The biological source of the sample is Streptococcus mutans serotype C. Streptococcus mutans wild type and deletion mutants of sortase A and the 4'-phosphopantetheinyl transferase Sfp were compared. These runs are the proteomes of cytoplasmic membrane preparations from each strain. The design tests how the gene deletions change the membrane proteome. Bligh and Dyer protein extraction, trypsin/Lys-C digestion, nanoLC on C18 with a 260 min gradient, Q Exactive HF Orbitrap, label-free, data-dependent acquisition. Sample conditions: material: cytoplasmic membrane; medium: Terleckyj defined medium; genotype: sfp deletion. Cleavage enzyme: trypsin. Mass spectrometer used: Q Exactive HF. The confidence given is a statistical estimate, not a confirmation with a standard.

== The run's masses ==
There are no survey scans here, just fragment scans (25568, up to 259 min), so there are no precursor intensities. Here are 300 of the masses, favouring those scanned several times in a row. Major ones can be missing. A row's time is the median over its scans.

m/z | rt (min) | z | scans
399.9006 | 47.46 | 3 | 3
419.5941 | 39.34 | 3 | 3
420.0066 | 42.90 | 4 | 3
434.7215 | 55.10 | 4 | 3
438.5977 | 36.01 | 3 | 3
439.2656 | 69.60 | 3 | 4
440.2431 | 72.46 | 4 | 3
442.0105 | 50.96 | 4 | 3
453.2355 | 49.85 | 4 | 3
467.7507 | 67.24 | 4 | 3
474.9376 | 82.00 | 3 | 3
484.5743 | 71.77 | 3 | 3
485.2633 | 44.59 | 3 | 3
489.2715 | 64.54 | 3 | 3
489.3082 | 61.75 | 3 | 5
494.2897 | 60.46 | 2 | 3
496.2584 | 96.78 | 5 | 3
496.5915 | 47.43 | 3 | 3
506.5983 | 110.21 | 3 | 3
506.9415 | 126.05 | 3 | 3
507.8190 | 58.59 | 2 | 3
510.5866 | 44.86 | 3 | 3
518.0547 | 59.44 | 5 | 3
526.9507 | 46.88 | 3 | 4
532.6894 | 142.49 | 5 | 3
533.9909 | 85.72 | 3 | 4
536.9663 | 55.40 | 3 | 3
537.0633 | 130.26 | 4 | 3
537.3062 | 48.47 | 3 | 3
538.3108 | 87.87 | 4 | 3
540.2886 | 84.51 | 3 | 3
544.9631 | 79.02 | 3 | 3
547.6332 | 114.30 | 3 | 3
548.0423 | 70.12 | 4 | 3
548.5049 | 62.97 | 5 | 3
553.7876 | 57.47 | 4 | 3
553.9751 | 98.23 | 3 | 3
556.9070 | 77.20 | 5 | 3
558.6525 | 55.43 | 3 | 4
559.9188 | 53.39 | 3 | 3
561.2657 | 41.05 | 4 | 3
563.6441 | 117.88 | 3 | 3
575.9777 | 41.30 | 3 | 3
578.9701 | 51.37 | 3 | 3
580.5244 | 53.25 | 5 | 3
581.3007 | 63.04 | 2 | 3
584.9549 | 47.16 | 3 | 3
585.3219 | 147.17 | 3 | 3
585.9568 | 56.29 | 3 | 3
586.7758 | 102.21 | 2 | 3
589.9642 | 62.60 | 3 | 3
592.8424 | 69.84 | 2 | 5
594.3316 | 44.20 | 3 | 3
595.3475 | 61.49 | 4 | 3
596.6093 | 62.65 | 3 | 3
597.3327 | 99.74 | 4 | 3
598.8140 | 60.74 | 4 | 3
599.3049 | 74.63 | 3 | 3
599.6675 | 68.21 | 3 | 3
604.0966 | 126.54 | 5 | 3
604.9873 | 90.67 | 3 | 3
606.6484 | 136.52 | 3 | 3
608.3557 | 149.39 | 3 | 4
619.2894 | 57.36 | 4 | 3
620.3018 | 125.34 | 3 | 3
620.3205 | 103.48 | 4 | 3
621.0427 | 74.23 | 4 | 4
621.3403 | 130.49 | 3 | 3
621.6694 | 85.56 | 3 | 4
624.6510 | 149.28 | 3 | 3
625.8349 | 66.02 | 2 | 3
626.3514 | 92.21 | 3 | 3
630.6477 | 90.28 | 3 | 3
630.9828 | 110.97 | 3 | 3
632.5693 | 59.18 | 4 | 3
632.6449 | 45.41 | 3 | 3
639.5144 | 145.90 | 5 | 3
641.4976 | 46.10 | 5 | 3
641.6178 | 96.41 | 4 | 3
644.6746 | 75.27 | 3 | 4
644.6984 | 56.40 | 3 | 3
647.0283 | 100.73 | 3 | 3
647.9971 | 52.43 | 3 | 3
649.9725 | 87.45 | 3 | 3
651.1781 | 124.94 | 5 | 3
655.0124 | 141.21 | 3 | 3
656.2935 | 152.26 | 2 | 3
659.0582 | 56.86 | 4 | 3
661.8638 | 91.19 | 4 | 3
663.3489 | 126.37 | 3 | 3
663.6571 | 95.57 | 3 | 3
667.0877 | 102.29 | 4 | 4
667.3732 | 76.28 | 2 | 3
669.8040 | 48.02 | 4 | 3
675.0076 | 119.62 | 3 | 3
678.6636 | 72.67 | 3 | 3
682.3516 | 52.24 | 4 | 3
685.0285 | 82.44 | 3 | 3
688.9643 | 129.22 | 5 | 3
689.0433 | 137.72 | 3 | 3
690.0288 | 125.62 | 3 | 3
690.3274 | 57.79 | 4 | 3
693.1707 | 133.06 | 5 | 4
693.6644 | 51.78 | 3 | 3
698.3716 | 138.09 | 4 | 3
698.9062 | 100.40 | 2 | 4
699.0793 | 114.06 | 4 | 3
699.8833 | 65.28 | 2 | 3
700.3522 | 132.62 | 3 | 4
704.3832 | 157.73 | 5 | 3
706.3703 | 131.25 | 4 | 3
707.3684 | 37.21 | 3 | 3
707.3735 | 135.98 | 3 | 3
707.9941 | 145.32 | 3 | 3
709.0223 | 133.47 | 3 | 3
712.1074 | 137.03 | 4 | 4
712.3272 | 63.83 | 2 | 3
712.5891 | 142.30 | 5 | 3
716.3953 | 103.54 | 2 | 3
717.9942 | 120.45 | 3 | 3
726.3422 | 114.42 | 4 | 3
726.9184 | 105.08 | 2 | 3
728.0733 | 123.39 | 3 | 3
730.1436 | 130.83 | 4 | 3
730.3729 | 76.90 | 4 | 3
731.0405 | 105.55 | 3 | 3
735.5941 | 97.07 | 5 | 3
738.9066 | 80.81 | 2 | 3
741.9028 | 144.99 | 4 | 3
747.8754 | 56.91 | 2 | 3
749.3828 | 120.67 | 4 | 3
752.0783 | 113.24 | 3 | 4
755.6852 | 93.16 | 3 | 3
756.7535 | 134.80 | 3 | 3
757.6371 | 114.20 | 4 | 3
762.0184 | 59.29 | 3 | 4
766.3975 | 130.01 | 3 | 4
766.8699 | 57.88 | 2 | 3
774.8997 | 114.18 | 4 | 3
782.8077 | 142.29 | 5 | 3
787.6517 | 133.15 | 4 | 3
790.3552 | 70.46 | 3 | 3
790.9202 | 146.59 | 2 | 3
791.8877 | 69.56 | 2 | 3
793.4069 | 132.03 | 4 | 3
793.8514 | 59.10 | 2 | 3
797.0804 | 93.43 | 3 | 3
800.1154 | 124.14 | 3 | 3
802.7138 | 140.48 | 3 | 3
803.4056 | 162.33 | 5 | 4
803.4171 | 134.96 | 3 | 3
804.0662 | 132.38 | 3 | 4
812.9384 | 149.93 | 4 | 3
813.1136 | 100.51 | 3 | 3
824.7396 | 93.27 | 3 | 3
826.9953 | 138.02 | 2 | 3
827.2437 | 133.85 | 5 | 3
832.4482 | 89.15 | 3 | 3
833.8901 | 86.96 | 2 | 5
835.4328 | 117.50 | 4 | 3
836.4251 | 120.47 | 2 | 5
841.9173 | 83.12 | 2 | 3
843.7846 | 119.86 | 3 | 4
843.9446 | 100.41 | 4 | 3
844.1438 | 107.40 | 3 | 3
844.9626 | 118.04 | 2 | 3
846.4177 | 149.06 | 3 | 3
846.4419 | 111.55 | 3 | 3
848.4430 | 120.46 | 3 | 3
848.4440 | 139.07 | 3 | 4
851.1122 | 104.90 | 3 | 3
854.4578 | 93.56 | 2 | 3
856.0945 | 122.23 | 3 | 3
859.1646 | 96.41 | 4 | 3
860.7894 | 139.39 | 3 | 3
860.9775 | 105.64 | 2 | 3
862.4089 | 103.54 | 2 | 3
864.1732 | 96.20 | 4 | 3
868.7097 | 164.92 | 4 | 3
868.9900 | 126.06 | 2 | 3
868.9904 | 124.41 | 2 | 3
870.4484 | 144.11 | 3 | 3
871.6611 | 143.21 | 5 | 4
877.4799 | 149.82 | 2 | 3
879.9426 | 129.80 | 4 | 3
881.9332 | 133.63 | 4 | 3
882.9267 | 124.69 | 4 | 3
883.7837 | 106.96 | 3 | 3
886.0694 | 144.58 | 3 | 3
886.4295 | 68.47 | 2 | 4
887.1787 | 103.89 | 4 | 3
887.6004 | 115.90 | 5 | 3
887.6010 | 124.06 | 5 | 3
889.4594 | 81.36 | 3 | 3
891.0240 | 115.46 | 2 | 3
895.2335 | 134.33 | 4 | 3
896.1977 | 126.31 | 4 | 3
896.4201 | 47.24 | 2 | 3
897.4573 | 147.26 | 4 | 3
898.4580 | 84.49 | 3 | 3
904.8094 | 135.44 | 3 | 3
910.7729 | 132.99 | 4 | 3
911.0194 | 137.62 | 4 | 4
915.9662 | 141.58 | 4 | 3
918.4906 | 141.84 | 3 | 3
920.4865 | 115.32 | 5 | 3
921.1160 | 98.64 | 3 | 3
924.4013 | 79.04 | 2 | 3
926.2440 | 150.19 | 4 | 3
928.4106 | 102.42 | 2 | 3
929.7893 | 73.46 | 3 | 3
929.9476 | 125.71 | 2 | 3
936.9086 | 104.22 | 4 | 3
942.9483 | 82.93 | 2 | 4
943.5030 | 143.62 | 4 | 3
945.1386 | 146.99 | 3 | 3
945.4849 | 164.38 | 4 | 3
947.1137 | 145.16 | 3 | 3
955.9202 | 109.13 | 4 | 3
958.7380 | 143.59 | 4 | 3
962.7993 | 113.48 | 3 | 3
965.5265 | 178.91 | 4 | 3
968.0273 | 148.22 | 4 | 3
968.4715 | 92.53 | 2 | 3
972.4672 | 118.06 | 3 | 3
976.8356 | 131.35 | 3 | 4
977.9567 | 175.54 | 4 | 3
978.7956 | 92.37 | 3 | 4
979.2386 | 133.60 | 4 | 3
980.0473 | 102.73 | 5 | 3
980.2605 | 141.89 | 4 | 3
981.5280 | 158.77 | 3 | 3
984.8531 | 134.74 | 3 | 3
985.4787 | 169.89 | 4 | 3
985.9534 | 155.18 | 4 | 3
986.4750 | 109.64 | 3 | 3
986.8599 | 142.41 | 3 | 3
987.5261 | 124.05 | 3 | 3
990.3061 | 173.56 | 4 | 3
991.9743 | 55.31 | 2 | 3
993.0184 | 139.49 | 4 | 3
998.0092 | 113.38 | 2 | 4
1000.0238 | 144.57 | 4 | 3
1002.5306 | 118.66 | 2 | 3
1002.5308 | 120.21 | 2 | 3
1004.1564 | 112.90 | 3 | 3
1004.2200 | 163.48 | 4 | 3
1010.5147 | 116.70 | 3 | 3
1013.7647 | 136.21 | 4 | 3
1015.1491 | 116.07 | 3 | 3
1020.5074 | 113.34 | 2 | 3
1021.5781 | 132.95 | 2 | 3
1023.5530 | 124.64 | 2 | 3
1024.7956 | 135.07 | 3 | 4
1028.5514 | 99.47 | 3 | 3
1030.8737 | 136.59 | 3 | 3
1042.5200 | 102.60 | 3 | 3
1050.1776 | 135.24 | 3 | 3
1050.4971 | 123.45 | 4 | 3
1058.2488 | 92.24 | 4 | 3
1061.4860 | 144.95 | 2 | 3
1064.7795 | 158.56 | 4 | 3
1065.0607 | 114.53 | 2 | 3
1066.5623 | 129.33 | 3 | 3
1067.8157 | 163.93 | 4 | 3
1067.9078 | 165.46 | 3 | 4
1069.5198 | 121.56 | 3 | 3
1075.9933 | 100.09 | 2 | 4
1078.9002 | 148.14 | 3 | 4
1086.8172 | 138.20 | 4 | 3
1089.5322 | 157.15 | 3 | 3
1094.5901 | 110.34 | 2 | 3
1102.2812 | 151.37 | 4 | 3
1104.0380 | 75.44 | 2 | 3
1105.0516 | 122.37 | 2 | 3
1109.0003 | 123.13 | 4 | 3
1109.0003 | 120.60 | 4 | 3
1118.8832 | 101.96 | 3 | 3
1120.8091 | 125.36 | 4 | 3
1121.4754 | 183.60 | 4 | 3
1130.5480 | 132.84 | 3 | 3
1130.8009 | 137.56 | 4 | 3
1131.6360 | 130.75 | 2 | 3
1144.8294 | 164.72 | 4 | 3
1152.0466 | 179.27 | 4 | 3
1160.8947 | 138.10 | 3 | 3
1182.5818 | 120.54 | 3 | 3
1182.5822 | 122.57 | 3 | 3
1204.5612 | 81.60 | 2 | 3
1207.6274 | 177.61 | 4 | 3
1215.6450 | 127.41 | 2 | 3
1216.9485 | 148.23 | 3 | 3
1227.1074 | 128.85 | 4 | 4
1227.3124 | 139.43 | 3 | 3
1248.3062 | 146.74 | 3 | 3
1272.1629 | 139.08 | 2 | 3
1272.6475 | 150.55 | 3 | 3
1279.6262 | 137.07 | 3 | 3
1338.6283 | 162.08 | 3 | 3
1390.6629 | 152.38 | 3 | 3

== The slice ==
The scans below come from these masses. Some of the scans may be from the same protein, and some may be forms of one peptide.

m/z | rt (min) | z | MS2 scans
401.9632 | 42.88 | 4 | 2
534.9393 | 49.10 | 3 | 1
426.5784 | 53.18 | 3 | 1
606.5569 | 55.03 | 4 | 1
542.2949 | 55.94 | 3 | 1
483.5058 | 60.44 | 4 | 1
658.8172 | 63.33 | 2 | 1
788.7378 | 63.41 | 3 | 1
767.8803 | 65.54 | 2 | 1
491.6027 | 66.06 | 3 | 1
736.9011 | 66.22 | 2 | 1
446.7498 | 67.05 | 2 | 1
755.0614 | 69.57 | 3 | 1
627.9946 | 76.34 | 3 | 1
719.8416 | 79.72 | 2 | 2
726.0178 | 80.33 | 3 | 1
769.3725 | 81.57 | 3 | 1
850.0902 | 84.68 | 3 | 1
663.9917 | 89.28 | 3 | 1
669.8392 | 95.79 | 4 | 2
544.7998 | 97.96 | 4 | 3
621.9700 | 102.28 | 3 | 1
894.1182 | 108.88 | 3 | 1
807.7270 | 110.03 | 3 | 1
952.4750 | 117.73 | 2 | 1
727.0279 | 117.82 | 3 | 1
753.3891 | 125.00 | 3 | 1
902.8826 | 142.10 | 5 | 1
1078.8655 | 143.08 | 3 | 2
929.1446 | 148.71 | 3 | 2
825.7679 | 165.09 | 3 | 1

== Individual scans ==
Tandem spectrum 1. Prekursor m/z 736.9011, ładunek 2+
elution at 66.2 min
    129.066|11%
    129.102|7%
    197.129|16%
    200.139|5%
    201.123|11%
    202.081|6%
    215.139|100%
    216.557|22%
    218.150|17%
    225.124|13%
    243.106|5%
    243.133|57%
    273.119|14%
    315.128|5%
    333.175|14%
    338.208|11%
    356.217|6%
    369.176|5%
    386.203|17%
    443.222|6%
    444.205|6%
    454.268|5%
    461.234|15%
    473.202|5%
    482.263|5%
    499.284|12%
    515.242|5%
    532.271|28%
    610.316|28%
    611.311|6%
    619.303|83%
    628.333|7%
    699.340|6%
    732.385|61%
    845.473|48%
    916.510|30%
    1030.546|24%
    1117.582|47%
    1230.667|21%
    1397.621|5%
Marked peaks: 218.15 [y2 +AK]; 333.18 [y3 +D]; 461.23 [y4 +Q]; 532.27 [y5 +A]; 619.30 [y6 +S]; 732.39 [y7 +I]; 845.47 [y8 +L]; 916.51 [y9 +A]; 1030.55 [y10 +N]; 1117.58 [y11 +S]; 1230.67 [y12 +L]; 243.13 [b2 +EI]; 356.22 [b3 +L]; 628.33 [b6 +SNA]; 129.10 [y1-H2O]; 200.14 [y2-H2O]; 201.12 [y2-NH3]; 443.22 [y4-H2O]; 444.21 [y4-NH3]; 515.24 [y5-NH3]; 225.12 [b2-H2O]; 338.21 [b3-H2O]; 610.32 [b6-H2O]; 611.31 [b6-NH3]; 215.14 [a2]; 202.08 [internal-SN]; 273.12 [internal-SNA]; 315.13 [internal-AQD]; 386.20 [internal-LSNA]
Putative peptide: EILSNALISAQDAK [99%]

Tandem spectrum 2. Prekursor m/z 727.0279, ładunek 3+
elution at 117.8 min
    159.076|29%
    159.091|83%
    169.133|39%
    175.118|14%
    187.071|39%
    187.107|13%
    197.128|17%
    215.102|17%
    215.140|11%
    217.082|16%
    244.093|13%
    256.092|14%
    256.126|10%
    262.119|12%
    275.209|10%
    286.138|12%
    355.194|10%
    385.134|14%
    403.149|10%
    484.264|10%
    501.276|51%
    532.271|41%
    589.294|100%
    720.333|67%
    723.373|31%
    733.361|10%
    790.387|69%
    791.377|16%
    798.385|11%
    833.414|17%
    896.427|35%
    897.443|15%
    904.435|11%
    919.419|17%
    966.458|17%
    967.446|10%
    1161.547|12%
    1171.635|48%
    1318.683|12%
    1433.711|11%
Marked peaks: 532.27 [y6]; 589.29 [y7 +G]; 720.33 [y8 +M]; 833.41 [y9 +I]; 733.36 [y15²⁺]; 790.39 [y16²⁺ +N]; 286.14 [b3 +GID]; 1161.55 [b11]; 187.11 [y2-NH3]
Putative peptide: GIDLTVNEGDFLAIMGPSGSGK as its M+1 isotope [85%]; else another sequence or form [15%]

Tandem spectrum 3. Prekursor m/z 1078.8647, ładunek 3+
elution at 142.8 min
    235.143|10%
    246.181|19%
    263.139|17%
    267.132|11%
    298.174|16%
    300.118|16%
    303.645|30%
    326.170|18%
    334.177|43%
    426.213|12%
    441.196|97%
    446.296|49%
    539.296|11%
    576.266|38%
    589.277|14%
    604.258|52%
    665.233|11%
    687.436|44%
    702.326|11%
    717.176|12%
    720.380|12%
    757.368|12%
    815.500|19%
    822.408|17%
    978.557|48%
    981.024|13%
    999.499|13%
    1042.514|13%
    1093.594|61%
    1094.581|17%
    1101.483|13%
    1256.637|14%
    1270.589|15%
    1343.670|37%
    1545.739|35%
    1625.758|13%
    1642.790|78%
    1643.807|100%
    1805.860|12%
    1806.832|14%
Marked peaks: 246.18 [y2 +VK]; 446.30 [y4 +SL]; 687.44 [y7 +GAL]; 815.50 [y8 +Q]; 978.56 [y9 +Y]; 1093.59 [y10 +D]; 1256.64 [y11 +Y]; 1343.67 [y12 +S]; 1545.74 [y14 +SD]; 1642.79 [y15 +P]; 1805.86 [y16 +Y]; 263.14 [b2 +VY]; 334.18 [b3 +A]; 1625.76 [y15-NH3]; 235.14 [a2]; 300.12 [internal-PSD]; 326.17 [internal-LPD]; 441.20 [internal-PDID]; 604.26 [internal-PDIDY]; 1643.81 [y15 isotope]
Putative peptide: VYAVSWIGLPDIDYPSDSYDYQGALSLVK [90%]

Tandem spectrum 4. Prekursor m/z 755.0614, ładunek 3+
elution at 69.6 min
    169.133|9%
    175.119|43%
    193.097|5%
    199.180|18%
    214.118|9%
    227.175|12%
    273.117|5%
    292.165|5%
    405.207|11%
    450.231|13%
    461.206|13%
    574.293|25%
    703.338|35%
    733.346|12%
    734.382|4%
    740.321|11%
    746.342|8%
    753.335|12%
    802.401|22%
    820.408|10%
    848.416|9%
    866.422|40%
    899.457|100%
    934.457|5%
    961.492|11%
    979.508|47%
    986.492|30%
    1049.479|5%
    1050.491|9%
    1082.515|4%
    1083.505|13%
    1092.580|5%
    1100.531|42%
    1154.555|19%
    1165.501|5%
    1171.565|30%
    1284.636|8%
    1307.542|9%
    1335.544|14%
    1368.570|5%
Marked peaks: 175.12 [y1 +R]; 461.21 [y4 +NGD]; 574.29 [y5 +L]; 703.34 [y6 +E]; 802.40 [y7 +V]; 899.46 [y8 +P]; 450.23 [y8²⁺]; 986.49 [y9 +S]; 1100.53 [y10 +N]; 1171.57 [y11 +A]; 1284.64 [y12 +I]; 292.17 [b2 +YK]; 753.34 [b7]; 866.42 [b8 +I]; 979.51 [b9 +L]; 1092.58 [b10 +I]; 273.12 [y2-NH3]; 1082.52 [y10-H2O]; 1083.51 [y10-NH3]; 848.42 [b8-H2O]; 961.49 [b9-H2O]
Putative peptide: YKADSSTILIANSPVELNGDR [90%]
Another precursor seems to contribute: LIGTTAGYVGYDDNSNTLTER (3+, m/z 754.03): 227.18 [b2]; 405.21 [y3]; 820.41 [y7]; 934.46 [y8]; 1049.48 [y9]

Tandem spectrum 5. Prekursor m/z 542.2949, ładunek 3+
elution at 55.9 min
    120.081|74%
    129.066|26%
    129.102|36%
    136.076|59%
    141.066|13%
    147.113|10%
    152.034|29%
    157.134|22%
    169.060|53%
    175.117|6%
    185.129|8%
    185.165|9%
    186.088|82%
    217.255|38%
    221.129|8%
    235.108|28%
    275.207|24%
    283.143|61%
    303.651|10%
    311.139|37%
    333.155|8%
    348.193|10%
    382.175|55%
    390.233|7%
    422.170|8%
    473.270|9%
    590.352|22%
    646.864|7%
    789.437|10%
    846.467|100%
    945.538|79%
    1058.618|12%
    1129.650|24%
Marked peaks: 147.11 [y1 +K]; 275.21 [y2 +K]; 390.23 [y3 +D]; 590.35 [y5 +SL]; 789.44 [y7 +AQ]; 846.47 [y8 +G]; 945.54 [y9 +V]; 473.27 [y9²⁺]; 1058.62 [y10 +I]; 1129.65 [y11 +A]; 646.86 [y12²⁺ +Y]; 186.09 [b2 +GQ]; 333.16 [b3 +F]; 129.10 [y1-H2O]; 169.06 [b2-NH3]; 129.07 [internal-GA]; 157.13 [internal-AI-CO]; 185.13 [internal-AI]; 235.11 [internal-YA]; 283.14 [internal-FY-CO]; 311.14 [internal-FY]; 348.19 [internal-YAI]; 382.18 [internal-FYA]; 120.08 [Imm-F]; 136.08 [Imm-Y]
Putative peptide: GQFYAIVGAQSLDKK [99%]

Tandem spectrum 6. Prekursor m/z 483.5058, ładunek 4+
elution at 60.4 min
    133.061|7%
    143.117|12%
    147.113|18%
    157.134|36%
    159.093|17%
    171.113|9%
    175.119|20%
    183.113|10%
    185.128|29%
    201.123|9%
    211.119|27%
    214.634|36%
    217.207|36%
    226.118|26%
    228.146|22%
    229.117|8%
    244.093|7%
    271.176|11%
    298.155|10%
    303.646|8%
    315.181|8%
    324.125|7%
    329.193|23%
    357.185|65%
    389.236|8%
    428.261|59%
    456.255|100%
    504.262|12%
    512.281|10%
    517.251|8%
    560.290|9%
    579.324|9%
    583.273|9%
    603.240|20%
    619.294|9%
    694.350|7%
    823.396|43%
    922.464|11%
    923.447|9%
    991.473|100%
Marked peaks: 147.11 [y1 +K]; 389.24 [y3 +IE]; 504.26 [y4 +D]; 619.29 [y5 +D]; 991.47 [y8 +PQF]; 560.29 [y9²⁺ +K]; 228.15 [b2 +AR]; 357.19 [b3 +E]; 456.26 [b4 +V]; 211.12 [b2-NH3]; 329.19 [a3]; 428.26 [a4]; 143.12 [internal-LG-CO]; 171.11 [internal-LG]; 201.12 [internal-EV-CO]; 226.12 [internal-PQ]; 229.12 [internal-EV]; 315.18 [internal-WK]; 603.24 [internal-PQFDD]; 159.09 [Imm-W]
Putative peptide: AREVLGWKPQFDDIEK [99%]

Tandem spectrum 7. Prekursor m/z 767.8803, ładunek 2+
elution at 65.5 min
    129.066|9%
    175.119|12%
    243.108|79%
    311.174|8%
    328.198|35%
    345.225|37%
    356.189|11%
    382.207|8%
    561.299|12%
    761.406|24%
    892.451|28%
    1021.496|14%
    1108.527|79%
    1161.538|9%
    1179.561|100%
Marked peaks: 175.12 [y1 +R]; 345.23 [y3 +LG]; 561.30 [y5 +TD]; 761.41 [y7 +TV]; 892.45 [y8 +M]; 1021.50 [y9 +E]; 1108.53 [y10 +S]; 1179.56 [y11 +A]; 129.07 [b2 +AG]; 243.11 [b3 +N]; 356.19 [b4 +I]; 328.20 [y3-NH3]; 1161.54 [y11-H2O]
Putative peptide: AGNIASEMTVTDLGR [99%]

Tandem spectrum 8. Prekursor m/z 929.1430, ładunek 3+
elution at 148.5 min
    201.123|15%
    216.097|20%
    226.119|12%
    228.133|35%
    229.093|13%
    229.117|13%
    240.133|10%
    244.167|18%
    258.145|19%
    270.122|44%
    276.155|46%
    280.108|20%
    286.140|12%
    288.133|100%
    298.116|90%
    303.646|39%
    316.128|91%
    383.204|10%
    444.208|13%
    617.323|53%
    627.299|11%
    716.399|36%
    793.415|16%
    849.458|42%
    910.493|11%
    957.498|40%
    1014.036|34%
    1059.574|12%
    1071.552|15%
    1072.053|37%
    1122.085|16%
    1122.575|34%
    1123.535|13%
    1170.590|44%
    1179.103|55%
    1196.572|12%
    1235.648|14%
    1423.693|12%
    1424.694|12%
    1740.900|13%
Marked peaks: 276.16 [y2 +EK]; 617.32 [y5 +NNI]; 716.40 [y6 +V]; 849.46 [y14²⁺]; 957.50 [y16²⁺ +TD]; 1014.04 [y17²⁺ +L]; 1071.55 [y18²⁺ +D]; 1122.09 [y19²⁺ +T]; 1179.10 [y20²⁺ +N]; 1235.65 [y21²⁺ +I]; 316.13 [b2 +EW]; 258.15 [y2-H2O]; 1170.59 [y20-NH3²⁺]; 298.12 [b2-H2O]; 288.13 [a2]; 201.12 [internal-DL-CO]; 216.10 [internal-NT]; 228.13 [internal-IN]; 229.09 [internal-NN]; 229.12 [internal-DL]; 286.14 [internal-DLG]; 444.21 [internal-INTD]; 1072.05 [y18²⁺ isotope]
Putative peptide: EWINTDLTDLGQIRDWLVNNIEK [90%]

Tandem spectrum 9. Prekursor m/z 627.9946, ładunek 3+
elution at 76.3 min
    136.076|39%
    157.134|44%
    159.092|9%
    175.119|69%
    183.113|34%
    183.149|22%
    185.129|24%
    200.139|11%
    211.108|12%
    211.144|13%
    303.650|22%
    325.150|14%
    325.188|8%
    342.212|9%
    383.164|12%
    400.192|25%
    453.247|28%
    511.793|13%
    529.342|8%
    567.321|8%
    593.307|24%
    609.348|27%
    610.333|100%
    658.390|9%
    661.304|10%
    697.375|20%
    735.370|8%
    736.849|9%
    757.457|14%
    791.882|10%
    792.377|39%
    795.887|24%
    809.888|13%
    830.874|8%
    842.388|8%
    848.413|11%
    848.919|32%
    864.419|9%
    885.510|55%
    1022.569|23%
Marked peaks: 175.12 [y1 +R]; 529.34 [y5]; 658.39 [y6 +E]; 757.46 [y7 +V]; 885.51 [y9 +GA]; 1022.57 [y10 +H]; 511.79 [y10²⁺]; 697.38 [y13²⁺ +WGQ]; 342.21 [y3-NH3]; 211.11 [b2-NH3]; 325.15 [b3-NH3]; 842.39 [b7-H2O]; 200.14 [a2]; 159.09 [Imm-W]
Putative peptide: QVNFWGQHGAVEAVLAR [90%]

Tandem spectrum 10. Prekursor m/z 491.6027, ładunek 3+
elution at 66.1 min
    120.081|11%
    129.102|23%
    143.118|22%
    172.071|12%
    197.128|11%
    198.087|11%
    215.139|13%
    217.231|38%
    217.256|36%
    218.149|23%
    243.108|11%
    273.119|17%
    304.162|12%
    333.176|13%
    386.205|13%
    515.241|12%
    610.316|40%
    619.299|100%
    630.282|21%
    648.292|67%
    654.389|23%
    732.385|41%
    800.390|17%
Same neutral mass as scan 1, at another charge and at about the same time. The peaks in common include scan 1's y2, y3, y6 and y7.
Marked peaks: 218.15 [y2 +AK]; 333.18 [y3 +D]; 619.30 [y6 +SAQ]; 732.39 [y7 +I]; 129.10 [y1-H2O]; 515.24 [y5-NH3]; 610.32 [b6-H2O]; 215.14 [a2]; 273.12 [internal-SNA]; 386.21 [internal-LSNA]
Putative peptide: EILSNALISAQDAK [90%]

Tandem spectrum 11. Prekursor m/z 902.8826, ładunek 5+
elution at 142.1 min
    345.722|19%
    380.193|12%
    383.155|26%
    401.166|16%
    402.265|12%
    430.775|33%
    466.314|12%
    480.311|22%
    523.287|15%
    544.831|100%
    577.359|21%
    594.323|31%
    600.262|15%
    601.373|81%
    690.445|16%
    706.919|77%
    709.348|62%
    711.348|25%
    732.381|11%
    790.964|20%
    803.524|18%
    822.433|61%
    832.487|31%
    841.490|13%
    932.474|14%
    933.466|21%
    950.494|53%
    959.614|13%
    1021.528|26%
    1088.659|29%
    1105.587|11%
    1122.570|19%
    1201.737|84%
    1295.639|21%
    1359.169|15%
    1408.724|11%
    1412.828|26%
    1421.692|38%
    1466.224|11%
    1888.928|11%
Marked peaks: none made
Putative peptide: not identified

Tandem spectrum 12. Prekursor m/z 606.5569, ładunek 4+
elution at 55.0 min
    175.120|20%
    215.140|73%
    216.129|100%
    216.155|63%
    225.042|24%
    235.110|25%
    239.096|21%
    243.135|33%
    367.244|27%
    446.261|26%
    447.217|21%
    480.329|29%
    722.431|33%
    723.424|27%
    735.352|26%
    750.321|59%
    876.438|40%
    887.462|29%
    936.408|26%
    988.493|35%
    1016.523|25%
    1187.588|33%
Marked peaks: 175.12 [y1 +R]; 876.44 [y7]; 367.24 [b3 +RPL]; 480.33 [b4 +I]; 722.43 [b6 +QN]
Putative peptide: RPLIQNYYNFTHIDDEKTR [90%]

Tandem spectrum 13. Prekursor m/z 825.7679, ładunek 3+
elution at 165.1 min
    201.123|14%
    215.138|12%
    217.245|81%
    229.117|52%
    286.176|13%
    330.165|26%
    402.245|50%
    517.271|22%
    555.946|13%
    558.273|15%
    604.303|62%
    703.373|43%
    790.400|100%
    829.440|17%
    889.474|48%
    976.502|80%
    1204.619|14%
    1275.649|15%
Marked peaks: 402.25 [y3 +LNR]; 517.27 [y4 +D]; 604.30 [y5 +S]; 703.37 [y6 +V]; 790.40 [y7 +S]; 889.47 [y8 +V]; 976.50 [y9 +S]; 1204.62 [y11 +DL]; 1275.65 [y12 +A]; 229.12 [b2 +VE]; 330.17 [b3 +T]; 558.27 [b5 +ID]; 201.12 [a2]; 215.14 [internal-TI]; 286.18 [internal-TAI]
Putative peptide: VETIDPLFTAIADLSVSVSDLNR [99%]

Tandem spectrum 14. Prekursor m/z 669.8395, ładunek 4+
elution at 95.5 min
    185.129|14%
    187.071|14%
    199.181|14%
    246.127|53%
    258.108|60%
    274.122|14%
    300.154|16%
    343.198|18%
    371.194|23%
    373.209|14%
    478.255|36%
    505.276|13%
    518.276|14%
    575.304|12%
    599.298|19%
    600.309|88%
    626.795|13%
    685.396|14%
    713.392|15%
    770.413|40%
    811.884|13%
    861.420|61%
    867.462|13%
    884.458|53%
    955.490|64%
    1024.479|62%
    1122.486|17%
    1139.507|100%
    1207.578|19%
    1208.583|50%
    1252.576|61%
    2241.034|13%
Marked peaks: 518.28 [y4]; 861.42 [y8]; 1024.48 [y9 +Y]; 1139.51 [y10 +D]; 1252.58 [y11 +L]; 626.80 [y11²⁺]; 811.88 [y15²⁺]; 600.31 [b5]; 713.39 [b6 +L]; 770.41 [b7 +G]; 884.46 [b8 +N]; 955.49 [b9 +A]; 478.26 [b9²⁺]; 1122.49 [y10-NH3]; 685.40 [a6]; 185.13 [internal-AL]; 187.07 [internal-AD]; 258.11 [internal-ADA]; 300.15 [internal-DAL]; 371.19 [internal-ADAL]
Putative peptide: VRETNLGNAVADALLDYGQTGFSHK [99%]

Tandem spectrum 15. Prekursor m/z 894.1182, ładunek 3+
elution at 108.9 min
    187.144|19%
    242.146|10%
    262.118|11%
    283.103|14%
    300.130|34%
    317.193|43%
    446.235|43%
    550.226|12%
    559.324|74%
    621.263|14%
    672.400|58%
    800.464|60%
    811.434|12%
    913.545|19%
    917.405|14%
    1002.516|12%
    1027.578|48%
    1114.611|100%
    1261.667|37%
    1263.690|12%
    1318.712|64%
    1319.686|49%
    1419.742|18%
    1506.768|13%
Marked peaks: 317.19 [y3 +AAR]; 446.24 [y4 +E]; 559.32 [y5 +L]; 672.40 [y6 +I]; 800.46 [y7 +Q]; 913.55 [y8 +L]; 1027.58 [y9 +N]; 1114.61 [y10 +S]; 1261.67 [y11 +F]; 1318.71 [y12 +G]; 1419.74 [y13 +T]; 1506.77 [y14 +S]; 300.13 [b3 +QGN]; 917.41 [b9]; 283.10 [b3-NH3]; 262.12 [internal-FN]
Putative peptide: QGNPSTAFNLGSSTGFSNLQILEAAR [99%]

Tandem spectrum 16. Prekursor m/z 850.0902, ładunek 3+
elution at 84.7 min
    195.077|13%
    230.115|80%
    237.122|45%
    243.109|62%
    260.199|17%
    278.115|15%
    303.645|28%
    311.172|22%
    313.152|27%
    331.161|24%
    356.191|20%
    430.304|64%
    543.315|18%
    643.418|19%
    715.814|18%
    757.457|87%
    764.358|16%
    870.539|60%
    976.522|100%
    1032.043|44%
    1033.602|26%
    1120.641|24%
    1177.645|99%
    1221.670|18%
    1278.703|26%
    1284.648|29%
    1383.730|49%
Marked peaks: 260.20 [y2 +IK]; 430.30 [y4 +GL]; 643.42 [y6 +NV]; 757.46 [y7 +N]; 870.54 [y8 +L]; 1033.60 [y9 +Y]; 1120.64 [y10 +S]; 1177.65 [y11 +G]; 1278.70 [y12 +T]; 230.12 [b2 +TQ]; 331.16 [b3 +T]; 764.36 [b7]; 313.15 [b3-H2O]; 243.11 [internal-NQ]; 278.12 [internal-YN]
Putative peptide: TQTYGNVTYNQTGSYLNNVGLIK [99%]

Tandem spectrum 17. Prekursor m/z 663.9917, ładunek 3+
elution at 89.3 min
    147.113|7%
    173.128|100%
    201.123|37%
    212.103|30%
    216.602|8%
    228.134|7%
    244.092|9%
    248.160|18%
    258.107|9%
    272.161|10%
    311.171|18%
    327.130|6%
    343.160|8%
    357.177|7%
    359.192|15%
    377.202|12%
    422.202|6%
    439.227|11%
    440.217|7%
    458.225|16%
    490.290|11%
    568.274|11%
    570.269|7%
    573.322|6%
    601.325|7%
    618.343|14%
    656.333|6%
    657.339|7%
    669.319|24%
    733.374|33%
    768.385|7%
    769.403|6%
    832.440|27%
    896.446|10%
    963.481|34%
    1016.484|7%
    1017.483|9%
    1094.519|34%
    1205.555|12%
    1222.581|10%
Marked peaks: 147.11 [y1 +K]; 248.16 [y2 +T]; 377.20 [y3 +E]; 490.29 [y4 +I]; 618.34 [y5 +Q]; 733.37 [y6 +D]; 832.44 [y7 +V]; 963.48 [y8 +M]; 1094.52 [y9 +M]; 1222.58 [y10 +Q]; 201.12 [b2 +TV]; 272.16 [b3 +A]; 458.23 [b5 +AD]; 669.32 [b7 +PN]; 768.39 [b8 +V]; 896.45 [b9 +Q]; 359.19 [y3-H2O]; 1205.56 [y10-NH3]; 440.22 [b5-H2O]; 173.13 [a2]; 212.10 [internal-PN]; 228.13 [internal-VQ]; 244.09 [internal-DQ]; 258.11 [internal-AAD]; 311.17 [internal-PNV]; 327.13 [internal-DPN]; 343.16 [internal-VDQ]; 357.18 [internal-DQI]; 439.23 [internal-PNVQ]; 570.27 [internal-PNVQM]
Putative peptide: TVAADPNVQMMVDQIETK [99%]

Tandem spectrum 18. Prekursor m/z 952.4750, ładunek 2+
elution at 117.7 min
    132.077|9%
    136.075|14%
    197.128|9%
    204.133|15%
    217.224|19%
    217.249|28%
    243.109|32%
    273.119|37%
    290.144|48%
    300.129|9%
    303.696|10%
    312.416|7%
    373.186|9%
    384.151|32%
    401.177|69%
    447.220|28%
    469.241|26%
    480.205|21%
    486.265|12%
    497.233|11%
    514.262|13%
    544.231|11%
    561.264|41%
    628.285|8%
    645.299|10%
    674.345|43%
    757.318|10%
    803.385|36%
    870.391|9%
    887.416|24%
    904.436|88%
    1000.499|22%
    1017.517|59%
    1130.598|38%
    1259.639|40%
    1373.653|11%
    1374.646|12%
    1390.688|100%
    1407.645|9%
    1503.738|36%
Marked peaks: 204.13 [y2 +GK]; 447.22 [y4 +NE]; 561.26 [y5 +N]; 674.35 [y6 +L]; 803.39 [y7 +E]; 904.44 [y8 +T]; 1017.52 [y9 +L]; 1130.60 [y10 +L]; 1259.64 [y11 +E]; 1390.69 [y12 +M]; 273.12 [b3 +TGN]; 401.18 [b4 +Q]; 514.26 [b5 +I]; 645.30 [b6 +M]; 887.42 [b8 +EL]; 1000.50 [b9 +L]; 544.23 [y5-NH3]; 1373.65 [y12-NH3]; 384.15 [b4-NH3]; 497.23 [b5-NH3]; 628.29 [b6-NH3]; 757.32 [b7-NH3]; 870.39 [b8-NH3]; 486.27 [a5]; 243.11 [internal-NQ]; 300.13 [internal-GNQ]; 1374.65 [y12-NH3 isotope]
Putative peptide: TGNQIMELLTELNNEGK [99%]

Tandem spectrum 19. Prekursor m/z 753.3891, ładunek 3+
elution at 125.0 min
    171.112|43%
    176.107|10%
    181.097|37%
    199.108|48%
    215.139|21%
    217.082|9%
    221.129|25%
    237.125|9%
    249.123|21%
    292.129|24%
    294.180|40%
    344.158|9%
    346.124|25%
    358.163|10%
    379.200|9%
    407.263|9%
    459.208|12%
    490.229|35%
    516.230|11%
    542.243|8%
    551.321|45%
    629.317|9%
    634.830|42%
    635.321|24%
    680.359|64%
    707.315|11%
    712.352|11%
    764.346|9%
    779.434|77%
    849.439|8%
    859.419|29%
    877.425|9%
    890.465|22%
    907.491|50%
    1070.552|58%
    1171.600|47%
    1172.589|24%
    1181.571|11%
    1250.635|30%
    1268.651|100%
Marked peaks: 294.18 [y2 +FK]; 407.26 [y3 +I]; 551.32 [y5 +GS]; 680.36 [y6 +E]; 779.43 [y7 +V]; 907.49 [y8 +Q]; 1070.55 [y9 +Y]; 1171.60 [y10 +T]; 1268.65 [y11 +P]; 634.83 [y11²⁺]; 249.12 [b2 +FT]; 707.32 [b6]; 877.43 [b8 +LG]; 890.47 [y8-NH3]; 1250.64 [y11-H2O]; 859.42 [b8-H2O]; 221.13 [a2]; 849.44 [a8]; 171.11 [internal-LG]; 181.10 [internal-PT-H2O]; 199.11 [internal-PT]; 215.14 [internal-TI]; 217.08 [internal-TD]; 292.13 [internal-YQ]; 346.12 [internal-TDE]; 358.16 [internal-DEL]; 459.21 [internal-ITDE]; 490.23 [internal-PTYQ]
Putative peptide: FTITDELGIPTYQVEGSIFK [99%]

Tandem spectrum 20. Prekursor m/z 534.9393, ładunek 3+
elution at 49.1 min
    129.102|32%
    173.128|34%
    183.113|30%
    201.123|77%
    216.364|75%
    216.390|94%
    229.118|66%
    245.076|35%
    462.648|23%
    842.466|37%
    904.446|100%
Marked peaks: 904.45 [y7]; 229.12 [b2 +LD]; 129.10 [y1-H2O]; 201.12 [a2]; 245.08 [internal-DE]
Putative peptide: LDEVEIGKEEWQK [60%]; else another sequence or form [40%]

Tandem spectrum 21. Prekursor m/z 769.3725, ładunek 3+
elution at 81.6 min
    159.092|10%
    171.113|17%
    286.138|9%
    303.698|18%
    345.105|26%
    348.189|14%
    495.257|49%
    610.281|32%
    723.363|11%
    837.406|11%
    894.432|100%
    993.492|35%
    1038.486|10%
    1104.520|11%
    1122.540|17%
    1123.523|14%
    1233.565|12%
Marked peaks: 348.19 [y4]; 495.26 [y5 +F]; 610.28 [y6 +D]; 723.36 [y7 +L]; 837.41 [y8 +N]; 894.43 [y9 +G]; 993.49 [y10 +V]; 1122.54 [y11 +E]; 171.11 [b2 +AV]; 286.14 [b3 +D]; 1104.52 [y11-H2O]; 1233.57 [y12-NH3]; 1038.49 [b9-H2O]; 345.11 [internal-DND]; 159.09 [Imm-W]
Putative peptide: AVDNDIKNWQEVGNLDFGGSK [99%]

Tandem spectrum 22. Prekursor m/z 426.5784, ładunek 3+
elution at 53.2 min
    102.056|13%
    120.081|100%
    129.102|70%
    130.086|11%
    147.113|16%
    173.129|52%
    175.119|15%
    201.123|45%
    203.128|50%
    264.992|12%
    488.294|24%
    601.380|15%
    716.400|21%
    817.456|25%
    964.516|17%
Marked peaks: 175.12 [y1 +R]; 488.29 [y4 +GQK]; 601.38 [y5 +I]; 716.40 [y6 +D]; 817.46 [y7 +T]; 964.52 [y8 +F]; 201.12 [b2 +IS]; 173.13 [a2]; 120.08 [Imm-F]
Putative peptide: ISLFTDIGQKR [99%]

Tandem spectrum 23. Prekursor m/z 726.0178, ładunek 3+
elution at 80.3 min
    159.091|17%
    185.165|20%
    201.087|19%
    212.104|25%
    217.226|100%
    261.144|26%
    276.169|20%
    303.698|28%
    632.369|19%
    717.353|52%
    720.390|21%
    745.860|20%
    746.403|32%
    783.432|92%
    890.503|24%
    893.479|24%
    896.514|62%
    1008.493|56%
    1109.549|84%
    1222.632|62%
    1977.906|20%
Marked peaks: 261.14 [y2 +LE]; 783.43 [b7]; 896.51 [b8 +I]; 185.17 [a2]
Putative peptide: IVIRDGEITEDSQQMAELE [60%]; else another sequence or form [40%]

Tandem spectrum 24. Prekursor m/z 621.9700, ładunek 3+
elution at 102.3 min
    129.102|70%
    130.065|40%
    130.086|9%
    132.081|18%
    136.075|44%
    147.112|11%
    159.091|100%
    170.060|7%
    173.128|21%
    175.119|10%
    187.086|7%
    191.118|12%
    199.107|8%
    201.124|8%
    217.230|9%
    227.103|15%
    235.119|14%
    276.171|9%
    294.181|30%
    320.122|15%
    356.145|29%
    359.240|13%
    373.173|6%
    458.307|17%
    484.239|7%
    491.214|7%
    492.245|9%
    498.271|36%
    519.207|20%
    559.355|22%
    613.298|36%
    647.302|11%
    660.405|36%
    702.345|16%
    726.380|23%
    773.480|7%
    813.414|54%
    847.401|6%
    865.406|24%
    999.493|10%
Marked peaks: 147.11 [y1 +K]; 294.18 [y2 +F]; 498.27 [y4 +GF]; 613.30 [y5 +D]; 726.38 [y6 +I]; 813.41 [y7 +S]; 999.49 [y8 +W]; 702.35 [b6]; 865.41 [b7 +Y]; 129.10 [y1-H2O]; 130.09 [y1-NH3]; 276.17 [y2-H2O]; 847.40 [b7-H2O]; 191.12 [a2]; 173.13 [internal-SI-CO]; 199.11 [internal-PE-CO]; 201.12 [internal-SI]; 227.10 [internal-PE]; 320.12 [internal-DGF]; 356.15 [internal-PEE]; 373.17 [internal-SIDG]; 484.24 [internal-KPEE]; 519.21 [internal-PEEY]; 136.08 [Imm-Y]; 159.09 [Imm-W]
Putative peptide: AFKPEEYWSIDGFFK [99%]
Another precursor seems to contribute: SKPHVNIGTIGHVDHGKTTLTAAITTVLAR (5+, m/z 622.55): 175.12 [y1]; 359.24 [y3]; 458.31 [y4]; 559.36 [y5]; 660.41 [y6]

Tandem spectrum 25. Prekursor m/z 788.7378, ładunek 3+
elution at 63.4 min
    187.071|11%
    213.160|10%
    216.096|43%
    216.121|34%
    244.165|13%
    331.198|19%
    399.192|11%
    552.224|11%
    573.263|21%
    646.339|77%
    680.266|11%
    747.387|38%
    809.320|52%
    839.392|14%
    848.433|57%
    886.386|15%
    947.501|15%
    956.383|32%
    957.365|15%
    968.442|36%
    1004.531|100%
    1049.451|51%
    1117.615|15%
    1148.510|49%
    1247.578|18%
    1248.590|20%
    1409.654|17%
Marked peaks: 646.34 [y6]; 747.39 [y7 +T]; 848.43 [y8 +T]; 947.50 [y9 +V]; 1004.53 [y10 +G]; 1117.62 [y11 +I]; 886.39 [b8]; 1049.45 [b9 +Y]; 1148.51 [b10 +V]; 1247.58 [b11 +V]; 213.16 [internal-VI]; 1248.59 [b11 isotope]
Putative peptide: NKNIDGDEYVVIGVTTPETATK [90%]

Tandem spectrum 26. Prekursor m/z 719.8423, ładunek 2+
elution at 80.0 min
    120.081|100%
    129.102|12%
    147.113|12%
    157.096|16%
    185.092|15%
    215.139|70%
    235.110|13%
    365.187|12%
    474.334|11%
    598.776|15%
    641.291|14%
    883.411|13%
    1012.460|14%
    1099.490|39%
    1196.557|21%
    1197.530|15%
Marked peaks: 147.11 [y1 +K]; 365.19 [y3 +MS]; 641.29 [y5 +FE]; 883.41 [y7 +EL]; 1012.46 [y8 +E]; 1099.49 [y9 +S]; 1196.56 [y10 +P]; 598.78 [y10²⁺]; 129.10 [y1-H2O]; 215.14 [a2]; 157.10 [internal-PS-CO]; 185.09 [internal-PS]; 120.08 [Imm-F]
Putative peptide: EIPSEELFEMSK [99%]

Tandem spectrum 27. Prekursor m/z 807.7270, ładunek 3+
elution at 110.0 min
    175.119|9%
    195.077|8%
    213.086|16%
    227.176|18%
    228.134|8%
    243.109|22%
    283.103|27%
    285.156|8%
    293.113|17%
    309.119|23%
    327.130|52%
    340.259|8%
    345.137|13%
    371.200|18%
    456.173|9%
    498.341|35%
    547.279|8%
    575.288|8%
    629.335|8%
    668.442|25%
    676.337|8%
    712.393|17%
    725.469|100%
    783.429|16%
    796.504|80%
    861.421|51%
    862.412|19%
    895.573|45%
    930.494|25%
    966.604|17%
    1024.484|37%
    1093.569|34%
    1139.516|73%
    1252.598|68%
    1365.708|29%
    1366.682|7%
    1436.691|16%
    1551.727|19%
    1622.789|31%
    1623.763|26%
Against scan 14, this peptide measures about 255.17 Da lighter. The peaks in common include that scan's y8, y9, y10 and y11. Moved by the same mass: that scan's b5 to 345.14 (b3 here).
Marked peaks: 371.20 [y3 +SHK]; 575.29 [y5 +GF]; 676.34 [y6 +T]; 861.42 [y8 +GQ]; 1024.48 [y9 +Y]; 1139.52 [y10 +D]; 1252.60 [y11 +L]; 1436.69 [y13 +AL]; 1551.73 [y14 +D]; 1622.79 [y15 +A]; 345.14 [b3 +ETN]; 213.09 [b2-H2O]; 327.13 [b3-H2O]; 243.11 [internal-GNA]; 285.16 [internal-NLG]
Putative peptide: ETNLGNAVADALLDYGQTGFSHK [99%]
Another precursor seems to contribute: LAQDKGVAFYYEAAVAGGIPILR (3+, m/z 808.11): 175.12 [y1]; 668.44 [y6]; 712.39 [b7]; 783.43 [b8]; 796.50 [y8]; 895.57 [y9]; 930.49 [b9]; 966.60 [y10]

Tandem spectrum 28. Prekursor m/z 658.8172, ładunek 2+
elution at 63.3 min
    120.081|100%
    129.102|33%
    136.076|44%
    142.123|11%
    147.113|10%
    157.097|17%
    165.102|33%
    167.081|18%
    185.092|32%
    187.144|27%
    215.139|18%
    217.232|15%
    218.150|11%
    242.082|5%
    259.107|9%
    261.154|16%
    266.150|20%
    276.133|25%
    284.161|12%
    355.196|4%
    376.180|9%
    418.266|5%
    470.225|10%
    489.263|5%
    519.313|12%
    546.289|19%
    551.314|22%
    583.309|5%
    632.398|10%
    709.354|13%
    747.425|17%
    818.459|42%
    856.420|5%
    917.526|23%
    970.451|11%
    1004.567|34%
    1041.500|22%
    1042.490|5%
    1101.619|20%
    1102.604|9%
Marked peaks: 147.11 [y1 +K]; 261.15 [y2 +N]; 376.18 [y3 +D]; 489.26 [y4 +L]; 546.29 [y5 +G]; 709.35 [y6 +Y]; 856.42 [y7 +F]; 970.45 [y8 +N]; 1041.50 [y9 +A]; 276.13 [b2 +FQ]; 129.10 [y1-H2O]; 259.11 [b2-NH3]; 120.08 [Imm-F]; 136.08 [Imm-Y]
Putative peptide: FQANFYGLDNK [99%]
Another precursor seems to contribute: LTPSVADITTVAK (2+, m/z 658.38): 215.14 [b2]; 218.15 [y2]; 418.27 [y4]; 519.31 [y5]; 632.40 [y6]; 747.43 [y7]; 818.46 [y8]; 917.53 [y9]; 1101.62 [y11]

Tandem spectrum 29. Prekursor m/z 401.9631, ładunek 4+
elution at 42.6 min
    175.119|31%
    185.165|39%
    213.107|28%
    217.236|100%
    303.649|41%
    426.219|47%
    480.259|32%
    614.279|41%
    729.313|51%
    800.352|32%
Marked peaks: 175.12 [y1 +R]; 426.22 [y4 +GGH]; 614.28 [y6 +GM]; 729.31 [y7 +D]; 800.35 [y8 +A]; 480.26 [b5]
Putative peptide: AGHTLIVLADGMGGHR [90%]

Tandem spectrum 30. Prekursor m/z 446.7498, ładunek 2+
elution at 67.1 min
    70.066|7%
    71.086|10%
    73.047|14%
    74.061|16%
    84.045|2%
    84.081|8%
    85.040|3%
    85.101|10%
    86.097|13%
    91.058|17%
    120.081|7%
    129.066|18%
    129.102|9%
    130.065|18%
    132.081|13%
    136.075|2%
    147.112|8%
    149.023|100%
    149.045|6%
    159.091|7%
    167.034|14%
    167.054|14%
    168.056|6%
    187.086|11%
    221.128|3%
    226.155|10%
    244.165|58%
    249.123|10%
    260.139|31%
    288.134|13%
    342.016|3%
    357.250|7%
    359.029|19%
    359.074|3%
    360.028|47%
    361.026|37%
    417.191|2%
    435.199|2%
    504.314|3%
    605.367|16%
Marked peaks: 147.11 [y1 +K]; 244.17 [y2 +P]; 357.25 [y3 +L]; 504.31 [y4 +F]; 605.37 [y5 +T]; 288.13 [b2 +TW]; 129.10 [y1-H2O]; 226.16 [y2-H2O]; 74.06 [a1]; 260.14 [a2]; 417.19 [internal-WTF-H2O]; 435.20 [internal-WTF]; 70.07 [Imm-P]; 84.08 [Imm-K-NH3]; 86.10 [Imm-L/I]; 120.08 [Imm-F]; 159.09 [Imm-W]
Putative peptide: TWTFLPK [99%]

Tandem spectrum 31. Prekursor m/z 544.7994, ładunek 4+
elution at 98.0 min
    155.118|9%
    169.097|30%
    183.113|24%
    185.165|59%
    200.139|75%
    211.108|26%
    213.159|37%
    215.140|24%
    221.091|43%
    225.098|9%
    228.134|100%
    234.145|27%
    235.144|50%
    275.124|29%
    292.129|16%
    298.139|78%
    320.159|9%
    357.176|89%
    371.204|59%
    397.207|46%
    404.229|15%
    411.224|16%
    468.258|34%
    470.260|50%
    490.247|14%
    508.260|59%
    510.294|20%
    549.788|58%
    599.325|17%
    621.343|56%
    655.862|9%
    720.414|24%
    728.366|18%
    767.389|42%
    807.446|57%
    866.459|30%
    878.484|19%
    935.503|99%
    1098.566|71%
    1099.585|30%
Marked peaks: 234.15 [y2 +SK]; 371.20 [y3 +H]; 508.26 [y4 +H]; 621.34 [y5 +I]; 720.41 [y6 +V]; 807.45 [y7 +S]; 404.23 [y7²⁺]; 878.48 [y8 +A]; 935.50 [y9 +G]; 468.26 [y9²⁺]; 1098.57 [y10 +Y]; 549.79 [y10²⁺]; 599.33 [y11²⁺ +V]; 655.86 [y12²⁺ +L]; 228.13 [b2 +NL]; 357.18 [b3 +E]; 470.26 [b4 +I]; 767.39 [b7 +PAE]; 866.46 [b8 +V]; 490.25 [y4-H2O]; 211.11 [b2-NH3]; 200.14 [a2]; 169.10 [internal-PA]; 185.17 [internal-VL-CO]; 213.16 [internal-VL]; 221.09 [internal-YG]; 225.10 [internal-HS]; 275.12 [internal-HH]; 292.13 [internal-YGA]; 298.14 [internal-PAE]; 320.16 [internal-VYG]; 397.21 [internal-PAEV]; 411.22 [internal-EIPA]; 510.29 [internal-PAEVL]
Putative peptide: NLEIPAEVLVYGASVIHHSK [99%]

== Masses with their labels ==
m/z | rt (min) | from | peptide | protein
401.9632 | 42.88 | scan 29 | AGHTLIVLADGMGGHR | protein-serine/threonine phosphatase (A0AAX1K4X2)
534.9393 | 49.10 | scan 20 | LDEVEIGKEEWQK (uncertain) | topA, if the peptide is right
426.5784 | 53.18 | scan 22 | ISLFTDIGQKR | protein-serine/threonine phosphatase (A0AAX1K4X2)
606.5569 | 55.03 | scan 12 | RPLIQNYYNFTHIDDEKTR | Protease (Q8DUX5)
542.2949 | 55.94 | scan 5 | GQFYAIVGAQSLDKK | scrB
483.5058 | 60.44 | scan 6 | AREVLGWKPQFDDIEK | galE
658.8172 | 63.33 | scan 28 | FQANFYGLDNK | topA
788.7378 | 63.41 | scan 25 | NKNIDGDEYVVIGVTTPETATK | 5'-nucleotidase (Q8CVC5)
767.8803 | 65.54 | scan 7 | AGNIASEMTVTDLGR | protein-serine/threonine phosphatase (A0AAX1K4X2)
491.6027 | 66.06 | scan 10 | EILSNALISAQDAK | a variant or close relative of 5'-nucleotidase (Q8CVC5)
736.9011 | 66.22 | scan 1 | EILSNALISAQDAK | a variant or close relative of 5'-nucleotidase (Q8CVC5)
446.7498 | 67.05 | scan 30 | TWTFLPK | LURP-one-related family protein (Q8DV58)
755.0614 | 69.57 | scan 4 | YKADSSTILIANSPVELNGDR | 5'-nucleotidase (Q8CVC5)
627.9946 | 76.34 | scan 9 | QVNFWGQHGAVEAVLAR | Protease (Q8DUX5)
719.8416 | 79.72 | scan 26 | EIPSEELFEMSK | Protease (Q8DUX5)
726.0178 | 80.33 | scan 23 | IVIRDGEITEDSQQMAELE (uncertain) | ABC transporter ATP-binding protein (A0AAX1K4E5), if the peptide is right
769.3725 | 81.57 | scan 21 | AVDNDIKNWQEVGNLDFGGSK | scrB
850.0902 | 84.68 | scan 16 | TQTYGNVTYNQTGSYLNNVGLIK | 5'-nucleotidase (Q8CVC5)
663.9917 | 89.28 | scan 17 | TVAADPNVQMMVDQIETK | 5'-nucleotidase (Q8CVC5)
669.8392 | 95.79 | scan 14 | VRETNLGNAVADALLDYGQTGFSHK | 5'-nucleotidase (Q8CVC5)
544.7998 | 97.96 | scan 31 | NLEIPAEVLVYGASVIHHSK | Protease (Q8DUX5)
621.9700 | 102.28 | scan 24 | AFKPEEYWSIDGFFK | topA
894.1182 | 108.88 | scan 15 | QGNPSTAFNLGSSTGFSNLQILEAAR | galE
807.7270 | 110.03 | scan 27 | ETNLGNAVADALLDYGQTGFSHK | 5'-nucleotidase (Q8CVC5)
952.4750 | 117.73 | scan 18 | TGNQIMELLTELNNEGK | ABC transporter ATP-binding protein (A0AAX1K4E5)
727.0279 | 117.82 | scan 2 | GIDLTVNEGDFLAIMGPSGSGK as its M+1 isotope | ABC transporter ATP-binding protein (A0AAX1K4E5)
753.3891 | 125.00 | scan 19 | FTITDELGIPTYQVEGSIFK | LURP-one-related family protein (Q8DV58)
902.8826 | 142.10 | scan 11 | no label | -
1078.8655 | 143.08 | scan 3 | VYAVSWIGLPDIDYPSDSYDYQGALSLVK | scrB
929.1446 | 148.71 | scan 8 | EWINTDLTDLGQIRDWLVNNIEK | protein-serine/threonine phosphatase (A0AAX1K4X2)
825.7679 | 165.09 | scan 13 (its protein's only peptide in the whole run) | VETIDPLFTAIADLSVSVSDLNR | Uncharacterized protein (Q9ZA55) (rests on one peptide)

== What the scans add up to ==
- Scans 1, 4, 10, 14, 16, 17, 25 and 27: 7 peptides of 5'-nucleotidase (SMU_1213c, Q8CVC5) or of its close relatives.
- Scans 2 and 18: 2 peptides of ABC transporter ATP-binding protein (IGS65_003820, A0AAX1K4E5). These scans cover residues 29-50 and 182-198 of its 235 residues. Scan 23 may belong here too.
- Scans 3, 5 and 21: 3 peptides of Sucrose-6-phosphate hydrolase (scrB, P13522). These scans cover residues 175-189, 197-217 and 299-327 of its 479 residues.
- Scans 6 and 15: 2 peptides of UDP-glucose 4-epimerase (galE, P96995). These scans cover residues 244-269 and 298-313 of its 333 residues.
- Scans 7, 8, 22 and 29: 4 peptides of protein-serine/threonine phosphatase (IGS65_005505, A0AAX1K4X2). These scans cover residues 3-13 and 27-80 of its 247 residues.
- Scans 9, 12, 26 and 31: 4 peptides of Protease (SMU_759, Q8DUX5). These scans cover residues 125-192 of its 308 residues.
- Scans 19 and 30: 2 peptides of LURP-one-related family protein (SMU_649, Q8DV58). These scans cover residues 17-36 and 58-64 of its 166 residues.
- Scans 24 and 28: 2 peptides of DNA topoisomerase 1 (topA, Q8DUD3). These scans cover residues 202-216 and 222-232 of its 705 residues. Scan 20 may belong here too.